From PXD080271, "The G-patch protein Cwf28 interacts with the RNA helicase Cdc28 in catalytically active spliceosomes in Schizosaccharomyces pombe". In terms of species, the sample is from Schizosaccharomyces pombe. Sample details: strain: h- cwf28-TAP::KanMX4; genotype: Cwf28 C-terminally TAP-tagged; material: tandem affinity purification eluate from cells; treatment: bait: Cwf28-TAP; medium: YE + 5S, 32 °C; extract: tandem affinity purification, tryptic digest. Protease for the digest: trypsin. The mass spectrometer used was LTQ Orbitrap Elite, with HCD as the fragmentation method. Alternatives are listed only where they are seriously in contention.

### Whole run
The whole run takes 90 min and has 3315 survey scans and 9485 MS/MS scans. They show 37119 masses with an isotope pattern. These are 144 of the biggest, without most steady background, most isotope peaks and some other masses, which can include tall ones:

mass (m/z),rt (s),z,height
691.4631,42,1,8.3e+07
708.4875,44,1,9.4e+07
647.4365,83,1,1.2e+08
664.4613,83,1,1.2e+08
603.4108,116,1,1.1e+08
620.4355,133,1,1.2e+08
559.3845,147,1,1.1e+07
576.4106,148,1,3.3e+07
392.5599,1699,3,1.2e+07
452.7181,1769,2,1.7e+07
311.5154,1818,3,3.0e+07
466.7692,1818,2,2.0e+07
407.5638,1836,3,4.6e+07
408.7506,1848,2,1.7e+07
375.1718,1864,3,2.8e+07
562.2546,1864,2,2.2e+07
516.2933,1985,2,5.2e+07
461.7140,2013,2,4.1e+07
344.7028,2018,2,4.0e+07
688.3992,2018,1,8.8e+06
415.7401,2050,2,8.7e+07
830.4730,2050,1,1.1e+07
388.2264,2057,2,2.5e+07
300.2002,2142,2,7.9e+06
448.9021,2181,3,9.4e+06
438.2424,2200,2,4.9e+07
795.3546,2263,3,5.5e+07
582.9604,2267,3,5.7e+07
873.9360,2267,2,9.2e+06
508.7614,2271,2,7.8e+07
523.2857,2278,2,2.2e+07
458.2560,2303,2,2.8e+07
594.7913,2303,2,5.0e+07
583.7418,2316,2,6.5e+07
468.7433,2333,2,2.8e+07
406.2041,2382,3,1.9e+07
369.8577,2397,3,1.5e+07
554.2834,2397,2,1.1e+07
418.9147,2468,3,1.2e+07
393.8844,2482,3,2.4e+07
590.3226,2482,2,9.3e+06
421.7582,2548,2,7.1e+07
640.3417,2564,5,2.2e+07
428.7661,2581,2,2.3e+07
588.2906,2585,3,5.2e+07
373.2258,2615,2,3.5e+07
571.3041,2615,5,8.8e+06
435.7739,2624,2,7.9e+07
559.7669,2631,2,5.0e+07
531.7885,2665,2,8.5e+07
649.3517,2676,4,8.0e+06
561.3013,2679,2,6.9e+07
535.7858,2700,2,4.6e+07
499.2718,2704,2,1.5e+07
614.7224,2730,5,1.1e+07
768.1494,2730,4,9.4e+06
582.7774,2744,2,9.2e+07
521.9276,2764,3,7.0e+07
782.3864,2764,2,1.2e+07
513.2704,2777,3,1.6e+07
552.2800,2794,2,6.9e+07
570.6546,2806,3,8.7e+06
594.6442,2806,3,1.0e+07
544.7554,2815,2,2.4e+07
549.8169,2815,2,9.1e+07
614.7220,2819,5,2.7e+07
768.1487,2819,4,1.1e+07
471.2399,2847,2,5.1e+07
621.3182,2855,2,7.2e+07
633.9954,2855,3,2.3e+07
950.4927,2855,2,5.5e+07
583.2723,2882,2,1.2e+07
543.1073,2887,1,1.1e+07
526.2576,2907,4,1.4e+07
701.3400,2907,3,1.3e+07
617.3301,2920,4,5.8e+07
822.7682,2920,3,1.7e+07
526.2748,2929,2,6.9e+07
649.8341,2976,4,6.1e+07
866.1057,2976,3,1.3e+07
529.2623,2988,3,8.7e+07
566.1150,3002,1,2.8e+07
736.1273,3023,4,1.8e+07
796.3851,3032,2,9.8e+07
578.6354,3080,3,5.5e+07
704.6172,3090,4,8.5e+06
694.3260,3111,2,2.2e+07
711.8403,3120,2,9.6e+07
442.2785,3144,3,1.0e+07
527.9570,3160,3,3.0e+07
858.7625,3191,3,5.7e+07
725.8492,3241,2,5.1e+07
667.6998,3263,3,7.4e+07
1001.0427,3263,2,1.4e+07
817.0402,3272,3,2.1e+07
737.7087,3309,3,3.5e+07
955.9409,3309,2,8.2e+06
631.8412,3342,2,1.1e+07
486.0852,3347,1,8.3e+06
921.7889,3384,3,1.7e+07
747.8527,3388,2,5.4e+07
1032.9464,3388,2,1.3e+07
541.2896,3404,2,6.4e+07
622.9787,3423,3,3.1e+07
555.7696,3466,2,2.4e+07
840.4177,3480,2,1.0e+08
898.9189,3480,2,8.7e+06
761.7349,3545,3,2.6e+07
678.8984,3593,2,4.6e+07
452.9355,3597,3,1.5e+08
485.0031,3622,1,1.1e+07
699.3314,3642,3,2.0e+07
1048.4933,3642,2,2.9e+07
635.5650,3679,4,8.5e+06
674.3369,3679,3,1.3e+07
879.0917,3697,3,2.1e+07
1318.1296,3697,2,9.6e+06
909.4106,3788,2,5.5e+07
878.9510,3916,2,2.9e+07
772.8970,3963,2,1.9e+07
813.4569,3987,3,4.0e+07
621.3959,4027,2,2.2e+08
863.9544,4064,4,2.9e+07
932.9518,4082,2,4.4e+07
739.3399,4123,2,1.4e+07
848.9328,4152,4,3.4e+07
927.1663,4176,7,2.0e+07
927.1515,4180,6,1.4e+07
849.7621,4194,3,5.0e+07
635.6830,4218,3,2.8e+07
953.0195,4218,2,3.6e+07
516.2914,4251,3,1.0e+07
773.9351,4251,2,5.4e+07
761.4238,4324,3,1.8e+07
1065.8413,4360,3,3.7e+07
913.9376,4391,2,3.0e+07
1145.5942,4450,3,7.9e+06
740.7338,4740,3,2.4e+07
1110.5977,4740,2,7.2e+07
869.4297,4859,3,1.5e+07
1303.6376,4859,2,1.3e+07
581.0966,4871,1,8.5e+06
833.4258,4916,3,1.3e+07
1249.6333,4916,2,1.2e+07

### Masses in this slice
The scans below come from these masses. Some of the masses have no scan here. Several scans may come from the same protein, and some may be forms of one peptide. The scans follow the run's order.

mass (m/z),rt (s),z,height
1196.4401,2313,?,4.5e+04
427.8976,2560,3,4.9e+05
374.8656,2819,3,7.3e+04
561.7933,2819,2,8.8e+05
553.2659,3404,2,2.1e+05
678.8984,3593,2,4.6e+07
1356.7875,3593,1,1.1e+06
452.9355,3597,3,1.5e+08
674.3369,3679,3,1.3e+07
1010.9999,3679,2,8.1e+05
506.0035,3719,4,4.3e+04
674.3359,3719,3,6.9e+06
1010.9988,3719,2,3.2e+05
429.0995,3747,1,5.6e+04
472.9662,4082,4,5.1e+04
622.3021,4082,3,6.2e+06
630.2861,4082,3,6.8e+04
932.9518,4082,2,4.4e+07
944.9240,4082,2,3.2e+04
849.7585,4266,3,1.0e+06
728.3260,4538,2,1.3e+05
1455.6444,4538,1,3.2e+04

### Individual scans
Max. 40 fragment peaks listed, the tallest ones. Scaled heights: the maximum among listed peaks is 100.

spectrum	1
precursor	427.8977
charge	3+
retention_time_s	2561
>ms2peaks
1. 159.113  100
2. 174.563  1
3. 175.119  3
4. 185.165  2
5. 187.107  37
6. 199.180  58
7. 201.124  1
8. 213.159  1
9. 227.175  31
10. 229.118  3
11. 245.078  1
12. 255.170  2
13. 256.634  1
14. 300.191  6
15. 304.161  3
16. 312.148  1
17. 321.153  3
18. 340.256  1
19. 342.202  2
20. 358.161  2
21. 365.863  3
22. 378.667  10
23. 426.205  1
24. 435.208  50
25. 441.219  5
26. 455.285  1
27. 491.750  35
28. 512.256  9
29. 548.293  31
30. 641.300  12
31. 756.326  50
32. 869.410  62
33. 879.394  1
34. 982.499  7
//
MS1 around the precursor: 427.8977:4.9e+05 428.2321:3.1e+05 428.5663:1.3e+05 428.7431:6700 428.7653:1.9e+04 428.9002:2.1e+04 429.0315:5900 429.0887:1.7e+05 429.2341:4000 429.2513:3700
Candidate: SVIIIDEAHER (prob. 0.99)
Peak identities: y1 (175.119), y2 (304.161), y3 (441.219), y4 (512.256), y4(2+) (256.634), y5 (641.300), y5(2+) (321.153), y6 (756.326), y6(2+) (378.667), y7 (869.410), y7(2+) (435.208), y8 (982.499), y8(2+) (491.750), y9(2+) (548.293), y9(3+) (365.863), b2 (187.107), b3 (300.191), y5-H2O(2+) (312.148), y7-H2O(2+) (426.205), a2 (159.113), internal VI-CO (185.165), internal II-CO (199.180), internal ID-CO (201.124), internal VI (213.159), internal II (227.175), internal ID (229.118), internal DE (245.078), internal III (340.256), internal IID (342.202), internal IDE (358.161), internal IIID (455.285)

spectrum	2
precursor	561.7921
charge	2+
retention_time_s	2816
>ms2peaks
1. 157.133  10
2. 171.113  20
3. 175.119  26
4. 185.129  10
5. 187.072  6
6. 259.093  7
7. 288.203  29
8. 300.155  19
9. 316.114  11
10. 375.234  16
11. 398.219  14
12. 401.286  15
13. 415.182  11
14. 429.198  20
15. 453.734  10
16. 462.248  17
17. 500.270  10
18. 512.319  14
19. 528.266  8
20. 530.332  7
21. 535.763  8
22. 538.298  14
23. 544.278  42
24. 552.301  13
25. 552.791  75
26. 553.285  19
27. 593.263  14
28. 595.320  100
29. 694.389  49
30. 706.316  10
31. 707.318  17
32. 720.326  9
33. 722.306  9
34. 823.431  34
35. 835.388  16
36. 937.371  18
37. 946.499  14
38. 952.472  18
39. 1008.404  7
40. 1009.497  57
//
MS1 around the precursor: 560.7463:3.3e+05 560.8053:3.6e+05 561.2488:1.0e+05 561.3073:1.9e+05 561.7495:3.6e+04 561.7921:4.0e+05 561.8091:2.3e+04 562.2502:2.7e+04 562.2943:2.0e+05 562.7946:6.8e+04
Candidate: LGQ[+0.9840]EVGYSIR (prob. 0.99)
Peak identities: y1 (175.119), y2 (288.203), y3 (375.234), y4 (538.298), y5 (595.320), y6 (694.389), y7 (823.431), y8 (952.472), y9 (1009.497), b2 (171.113), b3 (300.155), b4 (429.198), b5 (528.266), b8 (835.388), a5 (500.270), p-H2O(2+) (552.791), p-NH3(2+) (553.285), internal GQ[+0.9840] (187.072), internal Q[+0.9840]E (259.093), internal GQ[+0.9840]E (316.114), internal GQ[+0.9840]EV (415.182)

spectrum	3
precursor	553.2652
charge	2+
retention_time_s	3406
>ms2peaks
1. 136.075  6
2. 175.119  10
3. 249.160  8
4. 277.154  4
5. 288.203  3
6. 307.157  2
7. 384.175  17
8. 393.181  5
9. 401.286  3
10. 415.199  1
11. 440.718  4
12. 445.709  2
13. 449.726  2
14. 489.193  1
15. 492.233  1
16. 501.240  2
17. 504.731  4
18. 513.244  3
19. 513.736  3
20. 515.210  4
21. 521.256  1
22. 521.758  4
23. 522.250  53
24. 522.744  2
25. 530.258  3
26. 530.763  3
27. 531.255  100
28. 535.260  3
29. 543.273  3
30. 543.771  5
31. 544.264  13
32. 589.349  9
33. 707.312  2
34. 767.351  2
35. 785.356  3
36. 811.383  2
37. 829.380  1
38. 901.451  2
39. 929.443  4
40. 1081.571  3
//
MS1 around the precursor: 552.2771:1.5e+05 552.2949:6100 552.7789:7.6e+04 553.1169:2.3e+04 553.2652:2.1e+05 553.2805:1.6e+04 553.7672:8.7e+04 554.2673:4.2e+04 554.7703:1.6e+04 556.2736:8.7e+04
Candidate: YLTDGMLLR, carrying an aluminium ion in place of three protons (+23.958 Da) at an undetermined site (prob. 0.40); alternatively something else (prob. 0.60)
Peak identities: y1 (175.119), y2 (288.203), y3 (401.286), y5 (589.349), y7 (829.380), y7(2+) (415.199), b2 (277.154), a2 (249.160), p-H2O(2+) (544.264), imm(Y) (136.075)

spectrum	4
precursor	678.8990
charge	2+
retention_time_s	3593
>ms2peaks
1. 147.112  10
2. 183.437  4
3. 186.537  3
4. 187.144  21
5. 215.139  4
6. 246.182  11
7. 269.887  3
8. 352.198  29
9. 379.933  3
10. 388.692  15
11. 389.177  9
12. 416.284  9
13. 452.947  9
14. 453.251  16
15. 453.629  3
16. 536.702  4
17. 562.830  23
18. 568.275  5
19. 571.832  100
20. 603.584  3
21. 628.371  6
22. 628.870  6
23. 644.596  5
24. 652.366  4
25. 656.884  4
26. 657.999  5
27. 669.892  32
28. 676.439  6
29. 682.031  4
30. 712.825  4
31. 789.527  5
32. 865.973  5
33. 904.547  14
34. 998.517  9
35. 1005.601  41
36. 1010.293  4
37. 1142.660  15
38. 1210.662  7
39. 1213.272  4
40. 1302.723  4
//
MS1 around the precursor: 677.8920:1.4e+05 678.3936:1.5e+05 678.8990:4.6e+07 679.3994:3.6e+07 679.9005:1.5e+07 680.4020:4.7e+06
Candidate: TLHTDILFGLVK (prob. 0.99)
Peak identities: y1 (147.112), y2 (246.182), y4 (416.284), y6 (676.439), y7 (789.527), y8 (904.547), y9 (1005.601), y10 (1142.660), y10(2+) (571.832), y11(2+) (628.371), b2 (215.139), b3 (352.198), b4 (453.251), b5 (568.275), b9 (998.517), b11 (1210.662), y10-H2O(2+) (562.830), a2 (187.144), p-H2O(2+) (669.892), y11(2+) M+1 (628.870)

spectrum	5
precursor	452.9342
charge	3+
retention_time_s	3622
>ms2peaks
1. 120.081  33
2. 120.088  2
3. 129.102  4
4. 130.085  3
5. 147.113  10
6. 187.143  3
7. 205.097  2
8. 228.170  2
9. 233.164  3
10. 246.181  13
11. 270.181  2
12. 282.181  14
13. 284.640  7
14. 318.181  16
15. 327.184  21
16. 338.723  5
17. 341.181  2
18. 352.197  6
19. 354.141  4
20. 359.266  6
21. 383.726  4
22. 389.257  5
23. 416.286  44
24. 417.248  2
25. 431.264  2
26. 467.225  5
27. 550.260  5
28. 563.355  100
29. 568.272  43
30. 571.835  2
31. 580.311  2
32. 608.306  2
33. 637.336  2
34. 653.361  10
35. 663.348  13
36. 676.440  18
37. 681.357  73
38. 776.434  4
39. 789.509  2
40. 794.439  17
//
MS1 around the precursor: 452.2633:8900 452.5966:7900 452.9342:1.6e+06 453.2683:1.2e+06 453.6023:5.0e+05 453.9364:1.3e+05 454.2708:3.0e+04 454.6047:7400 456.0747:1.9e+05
The same neutral mass as scan 4, in a different charge state and at about the same time. The peaks in common include scan 4's b3, b5, y1, y2, y4, y6 and y10(2+).
Candidate: TLHTDILFGLVK (prob. 0.99)
Peak identities: y1 (147.113), y2 (246.181), y3 (359.266), y4 (416.286), y5 (563.355), y5(2+) (282.181), y6 (676.440), y6(2+) (338.723), y10(2+) (571.835), b3 (352.197), b5 (568.272), b5(2+) (284.640), b6 (681.357), b6(2+) (341.181), b7 (794.439), y1-H2O (129.102), y1-NH3 (130.085), y2-H2O (228.170), b5-H2O (550.260), b6-H2O (663.348), b7-H2O (776.434), a2 (187.143), a6 (653.361), internal FG (205.097), internal GLV (270.181), internal LFG (318.181), internal HTD (354.141), internal FGLV (417.248), internal ILFG (431.264), internal LHTD (467.225), imm(F) (120.081)

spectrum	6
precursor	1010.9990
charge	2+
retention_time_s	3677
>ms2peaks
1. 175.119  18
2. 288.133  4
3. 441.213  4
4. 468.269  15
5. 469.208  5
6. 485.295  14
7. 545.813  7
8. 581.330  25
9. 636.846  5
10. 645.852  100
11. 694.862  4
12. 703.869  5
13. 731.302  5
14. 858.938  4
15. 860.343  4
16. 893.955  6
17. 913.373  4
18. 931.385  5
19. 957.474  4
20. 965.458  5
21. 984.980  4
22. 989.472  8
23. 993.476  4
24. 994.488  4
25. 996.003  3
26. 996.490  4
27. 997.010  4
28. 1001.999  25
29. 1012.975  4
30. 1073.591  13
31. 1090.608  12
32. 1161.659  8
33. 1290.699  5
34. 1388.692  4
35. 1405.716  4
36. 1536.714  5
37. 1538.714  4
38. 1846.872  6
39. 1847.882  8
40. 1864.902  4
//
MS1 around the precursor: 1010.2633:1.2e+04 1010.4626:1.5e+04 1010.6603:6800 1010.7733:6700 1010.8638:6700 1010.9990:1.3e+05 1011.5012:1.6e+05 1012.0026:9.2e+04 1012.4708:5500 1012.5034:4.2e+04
Candidate: FSAYFDEAPVFYVPGRR (prob. 0.99)
Peak identities: y1 (175.119), y4 (485.295), y9 (1090.608), y9(2+) (545.813), y10 (1161.659), y10(2+) (581.330), y11 (1290.699), y11(2+) (645.852), y12 (1405.716), y15(2+) (893.955), b4 (469.208), b6 (731.302), b7 (860.343), b8 (931.385), b13 (1536.714), b16 (1846.872), y4-NH3 (468.269), y9-NH3 (1073.591), y11-H2O(2+) (636.846), y12-NH3 (1388.692), y12-NH3(2+) (694.862), b3-H2O (288.133), b8-H2O (913.373), a4 (441.213), p-H2O(2+) (1001.999), b16 M+1 (1847.882)

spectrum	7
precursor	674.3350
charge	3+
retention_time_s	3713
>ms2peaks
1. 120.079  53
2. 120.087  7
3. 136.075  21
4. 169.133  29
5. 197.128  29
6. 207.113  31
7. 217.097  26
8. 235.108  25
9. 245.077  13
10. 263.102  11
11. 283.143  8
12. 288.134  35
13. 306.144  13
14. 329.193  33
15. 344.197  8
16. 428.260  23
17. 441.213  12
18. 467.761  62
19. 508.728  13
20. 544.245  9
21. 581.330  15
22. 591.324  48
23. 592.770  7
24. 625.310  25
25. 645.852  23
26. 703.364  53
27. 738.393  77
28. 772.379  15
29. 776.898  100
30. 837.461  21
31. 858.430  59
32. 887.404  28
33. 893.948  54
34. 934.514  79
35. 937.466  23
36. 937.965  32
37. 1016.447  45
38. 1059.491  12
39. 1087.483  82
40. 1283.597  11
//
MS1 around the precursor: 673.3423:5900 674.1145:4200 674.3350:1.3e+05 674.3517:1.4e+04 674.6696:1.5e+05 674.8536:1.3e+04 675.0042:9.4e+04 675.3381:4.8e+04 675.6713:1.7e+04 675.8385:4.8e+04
Same neutral mass as scan 6, in a different charge state. The peaks in common include scan 6's y10(2+), y11(2+) and y15(2+).
Candidate: FSAYFDEAPVFYVPGRR (prob. 0.90)
Peak identities: y10(2+) (581.330), y11(2+) (645.852), y12(2+) (703.364), y13(2+) (776.898), y14(2+) (858.430), y15(2+) (893.948), y16(2+) (937.466), y16(3+) (625.310), b2 (235.108), b3 (306.144), b2-H2O (217.097), b3-H2O (288.134), a2 (207.113), internal PV-CO (169.133), internal PV (197.128), internal DE (245.077), internal FD (263.102), internal PVF (344.197), imm(F) (120.079), imm(Y) (136.075), y16(2+) M+1 (937.965)

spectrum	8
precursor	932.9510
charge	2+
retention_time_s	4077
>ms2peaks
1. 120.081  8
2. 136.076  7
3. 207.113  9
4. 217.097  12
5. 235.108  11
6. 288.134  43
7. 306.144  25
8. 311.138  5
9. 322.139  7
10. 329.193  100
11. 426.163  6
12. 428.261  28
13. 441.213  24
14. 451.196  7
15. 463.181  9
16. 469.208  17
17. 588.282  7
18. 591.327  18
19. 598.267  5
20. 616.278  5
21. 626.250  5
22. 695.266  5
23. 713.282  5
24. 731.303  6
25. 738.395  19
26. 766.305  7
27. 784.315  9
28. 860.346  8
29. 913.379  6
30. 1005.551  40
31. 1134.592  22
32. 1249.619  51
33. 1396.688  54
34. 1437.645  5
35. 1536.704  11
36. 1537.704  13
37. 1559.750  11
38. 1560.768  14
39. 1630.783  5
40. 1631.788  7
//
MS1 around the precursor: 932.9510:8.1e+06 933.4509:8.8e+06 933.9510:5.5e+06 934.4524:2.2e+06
Compared with scan 6, this peptide measures about 156.10 Da lighter. Shared peaks include that scan's b4, b6, b7 and b13. Shifted by that mass: scan 6's y4 to 329.193 (y3 here), y10 to 1005.551 (y9 here), y11 to 1134.592 (y10 here), y12 to 1249.619 (y11 here).
Candidate: FSAYFDEAPVFYVPGR (prob. 0.99)
Peak identities: y3 (329.193), y4 (428.261), y5 (591.327), y6 (738.395), y9 (1005.551), y10 (1134.592), y11 (1249.619), y12 (1396.688), y13 (1559.750), y14 (1630.783), b2 (235.108), b3 (306.144), b4 (469.208), b5 (616.278), b6 (731.303), b7 (860.346), b12 (1437.645), b13 (1536.704), b2-H2O (217.097), b3-H2O (288.134), b4-H2O (451.196), b5-H2O (598.267), b8-H2O (913.379), a2 (207.113), a4 (441.213), a5 (588.282), internal YF (311.138), internal SAY (322.139), internal YFD (426.163), internal FDEA (463.181), imm(F) (120.081), imm(Y) (136.076), b13 M+1 (1537.704), y14 M+1 (1631.788)

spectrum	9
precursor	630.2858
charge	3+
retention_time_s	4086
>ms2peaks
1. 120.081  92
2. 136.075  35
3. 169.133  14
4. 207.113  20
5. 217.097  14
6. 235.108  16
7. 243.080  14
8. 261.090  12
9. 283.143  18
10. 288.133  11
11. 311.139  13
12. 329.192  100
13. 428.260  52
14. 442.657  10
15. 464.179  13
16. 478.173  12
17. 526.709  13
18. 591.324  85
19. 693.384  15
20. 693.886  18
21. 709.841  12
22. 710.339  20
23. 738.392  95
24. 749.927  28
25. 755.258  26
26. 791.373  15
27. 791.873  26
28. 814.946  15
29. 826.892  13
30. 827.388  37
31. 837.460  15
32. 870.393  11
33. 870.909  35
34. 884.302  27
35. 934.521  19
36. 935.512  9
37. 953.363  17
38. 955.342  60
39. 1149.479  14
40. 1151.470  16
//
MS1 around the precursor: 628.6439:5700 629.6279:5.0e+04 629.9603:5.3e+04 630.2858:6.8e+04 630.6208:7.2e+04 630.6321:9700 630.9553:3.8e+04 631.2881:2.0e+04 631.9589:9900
Compared with scan 8, the neutral mass is about 23.95 Da heavier. Shared peaks include that scan's b2, y3, y4, y5 and y6. Shifted by that mass: that scan's b6 to 755.258, b7 to 884.302.
Candidate: FSAYFDEAPVFYVPGR with an aluminium ion in place of three protons (+23.958 Da); the site is not settled (prob. 0.90)
Peak identities: y3 (329.192), y4 (428.260), y5 (591.324), y6 (738.392), y7 (837.460), y8 (934.521), b2 (235.108), b6 (755.258), b7 (884.302), b8 (955.342), b10 (1151.470), b2-H2O (217.097), b3-H2O (288.133), a2 (207.113), internal YF-CO (283.143), internal YF (311.139), imm(F) (120.081), imm(Y) (136.075)

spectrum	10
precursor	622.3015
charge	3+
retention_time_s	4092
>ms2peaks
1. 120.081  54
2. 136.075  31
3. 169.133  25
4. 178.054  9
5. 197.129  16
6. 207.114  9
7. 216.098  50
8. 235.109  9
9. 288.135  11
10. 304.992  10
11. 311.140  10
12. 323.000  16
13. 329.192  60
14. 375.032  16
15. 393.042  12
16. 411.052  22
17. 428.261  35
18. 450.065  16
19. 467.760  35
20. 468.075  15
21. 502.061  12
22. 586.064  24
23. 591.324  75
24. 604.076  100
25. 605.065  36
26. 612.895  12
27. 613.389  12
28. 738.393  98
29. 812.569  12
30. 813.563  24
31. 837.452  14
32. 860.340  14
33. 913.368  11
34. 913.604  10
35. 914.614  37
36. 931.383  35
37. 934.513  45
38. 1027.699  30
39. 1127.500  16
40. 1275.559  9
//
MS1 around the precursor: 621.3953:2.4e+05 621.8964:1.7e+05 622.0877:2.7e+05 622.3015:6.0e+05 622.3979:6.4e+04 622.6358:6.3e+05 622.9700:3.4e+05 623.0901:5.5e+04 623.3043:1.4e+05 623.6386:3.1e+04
The same neutral mass as scan 8, in a different charge state and at about the same time. Recurring here: that scan's b2, b7, y3, y4, y5 and y6.
Candidate: FSAYFDEAPVFYVPGR (prob. 0.99)
Peak identities: y3 (329.192), y4 (428.261), y5 (591.324), y6 (738.393), y8 (934.513), y8(2+) (467.760), b2 (235.109), b7 (860.340), b8 (931.383), b10 (1127.500), b3-H2O (288.135), b8-H2O (913.368), a2 (207.114), internal PV-CO (169.133), internal PV (197.129), internal YF (311.140), imm(F) (120.081), imm(Y) (136.075)

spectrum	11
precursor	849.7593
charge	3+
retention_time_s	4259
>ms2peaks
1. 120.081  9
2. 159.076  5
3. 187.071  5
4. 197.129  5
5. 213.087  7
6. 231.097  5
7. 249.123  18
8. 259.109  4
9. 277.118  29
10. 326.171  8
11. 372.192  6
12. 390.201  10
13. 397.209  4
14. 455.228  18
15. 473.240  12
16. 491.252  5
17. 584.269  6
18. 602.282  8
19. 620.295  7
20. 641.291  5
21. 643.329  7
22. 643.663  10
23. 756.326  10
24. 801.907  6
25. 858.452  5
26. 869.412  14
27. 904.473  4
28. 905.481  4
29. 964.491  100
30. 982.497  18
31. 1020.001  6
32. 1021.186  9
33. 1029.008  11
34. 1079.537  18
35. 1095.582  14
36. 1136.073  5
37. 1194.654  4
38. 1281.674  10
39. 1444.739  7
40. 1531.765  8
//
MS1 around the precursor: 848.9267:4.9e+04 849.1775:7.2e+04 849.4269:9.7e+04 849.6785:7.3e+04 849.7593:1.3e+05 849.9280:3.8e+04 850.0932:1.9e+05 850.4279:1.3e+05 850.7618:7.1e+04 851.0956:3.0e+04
Relative to scan 1, the neutral mass is about 1265.58 Da heavier. The peaks in common include scan 1's y5, y6, y7 and y8.
Candidate: EFLTEPDLASYSVIIIDEAHER (prob. 0.99)
Peak identities: y5 (641.291), y6 (756.326), y7 (869.412), y8 (982.497), y9 (1095.582), y10 (1194.654), y11 (1281.674), y12 (1444.739), y13 (1531.765), y14(2+) (801.907), y15(2+) (858.452), y17(2+) (964.491), y18(2+) (1029.008), y19(2+) (1079.537), y20(2+) (1136.073), b2 (277.118), b3 (390.201), b4 (491.252), b5 (620.295), y18-H2O(2+) (1020.001), b2-H2O (259.109), b3-H2O (372.192), b4-H2O (473.240), b5-H2O (602.282), a2 (249.123), internal AS (159.076), internal PD (213.087), internal TE (231.097), internal PDL (326.171), internal PDLA (397.209), imm(F) (120.081)

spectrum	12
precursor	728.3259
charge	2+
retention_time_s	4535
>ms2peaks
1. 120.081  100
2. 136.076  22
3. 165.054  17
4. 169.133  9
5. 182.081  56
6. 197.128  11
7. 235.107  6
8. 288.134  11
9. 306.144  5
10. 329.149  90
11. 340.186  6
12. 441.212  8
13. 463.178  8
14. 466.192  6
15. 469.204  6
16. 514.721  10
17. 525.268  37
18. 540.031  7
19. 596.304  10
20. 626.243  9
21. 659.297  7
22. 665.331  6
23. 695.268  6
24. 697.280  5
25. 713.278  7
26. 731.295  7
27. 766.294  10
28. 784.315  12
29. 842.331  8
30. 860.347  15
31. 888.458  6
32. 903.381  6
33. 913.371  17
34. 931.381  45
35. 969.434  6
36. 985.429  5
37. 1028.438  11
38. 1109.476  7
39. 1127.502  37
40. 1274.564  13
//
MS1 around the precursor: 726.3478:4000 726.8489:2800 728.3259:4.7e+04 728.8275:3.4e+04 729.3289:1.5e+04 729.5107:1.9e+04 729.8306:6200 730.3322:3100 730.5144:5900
Relative to scan 10, the neutral mass is about 409.25 Da lighter. The peaks in common include that scan's b2, b7, b8 and b10. Moved by the same mass: that scan's y5 to 182.081 (y1 here), y6 to 329.149 (y2 here), y8 to 525.268 (y4 here).
Candidate: FSAYFDEAPVFY (prob. 0.99)
Peak identities: y1 (182.081), y2 (329.149), y4 (525.268), y5 (596.304), b2 (235.107), b3 (306.144), b4 (469.204), b6 (731.295), b7 (860.347), b8 (931.381), b9 (1028.438), b10 (1127.502), b11 (1274.564), y8-H2O (969.434), b3-H2O (288.134), b7-H2O (842.331), b8-H2O (913.371), b10-H2O (1109.476), a4 (441.212), a8 (903.381), internal PV-CO (169.133), internal PV (197.128), internal FDEA (463.178), imm(F) (120.081), imm(Y) (136.076)

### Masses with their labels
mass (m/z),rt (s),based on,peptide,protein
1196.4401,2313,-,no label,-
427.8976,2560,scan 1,SVIIIDEAHER,cdc28 (or a close relative)
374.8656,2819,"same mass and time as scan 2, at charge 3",LGQ[+0.9840]EVGYSIR,cdc28
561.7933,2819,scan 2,LGQ[+0.9840]EVGYSIR,cdc28
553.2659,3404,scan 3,YLTDGMLLR with an aluminium ion in place of three protons (+23.958 Da); the site is not settled (only a guess),"cdc28 (or a close relative), if the peptide is right"
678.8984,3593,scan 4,TLHTDILFGLVK,cdc28
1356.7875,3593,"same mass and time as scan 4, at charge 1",TLHTDILFGLVK,cdc28
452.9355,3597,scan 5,TLHTDILFGLVK,cdc28
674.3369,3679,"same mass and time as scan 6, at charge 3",FSAYFDEAPVFYVPGRR,cdc28
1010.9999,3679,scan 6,FSAYFDEAPVFYVPGRR,cdc28
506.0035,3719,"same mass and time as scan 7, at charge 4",FSAYFDEAPVFYVPGRR,cdc28
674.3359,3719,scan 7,FSAYFDEAPVFYVPGRR,cdc28
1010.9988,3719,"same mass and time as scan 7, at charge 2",FSAYFDEAPVFYVPGRR,cdc28
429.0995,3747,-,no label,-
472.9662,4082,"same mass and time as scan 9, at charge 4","FSAYFDEAPVFYVPGR plus an aluminium ion in place of three protons (+23.958 Da), site not determined",cdc28
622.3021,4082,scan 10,FSAYFDEAPVFYVPGR,cdc28
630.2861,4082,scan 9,FSAYFDEAPVFYVPGR with an aluminium ion in place of three protons (+23.958 Da); the site is not settled,cdc28
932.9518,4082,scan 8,FSAYFDEAPVFYVPGR,cdc28
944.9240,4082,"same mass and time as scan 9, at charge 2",FSAYFDEAPVFYVPGR with an aluminium ion in place of three protons (+23.958 Da); the site is not settled,cdc28
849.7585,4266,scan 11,EFLTEPDLASYSVIIIDEAHER,cdc28
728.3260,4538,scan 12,FSAYFDEAPVFY,cdc28
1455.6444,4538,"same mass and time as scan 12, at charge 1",FSAYFDEAPVFY,cdc28

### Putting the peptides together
- Scans 1, 2, 4, 5, 6, 7, 8, 9, 10, 11 and 12: 7 peptides of Pre-mRNA-splicing factor ATP-dependent RNA helicase-like protein cdc28 (cdc28, Q10752). These scans cover residues 492-501, 523-556 and 579-595 of its 1055 residues. 1 of the peptides could also come from a close relative. Scan 3 may belong here too.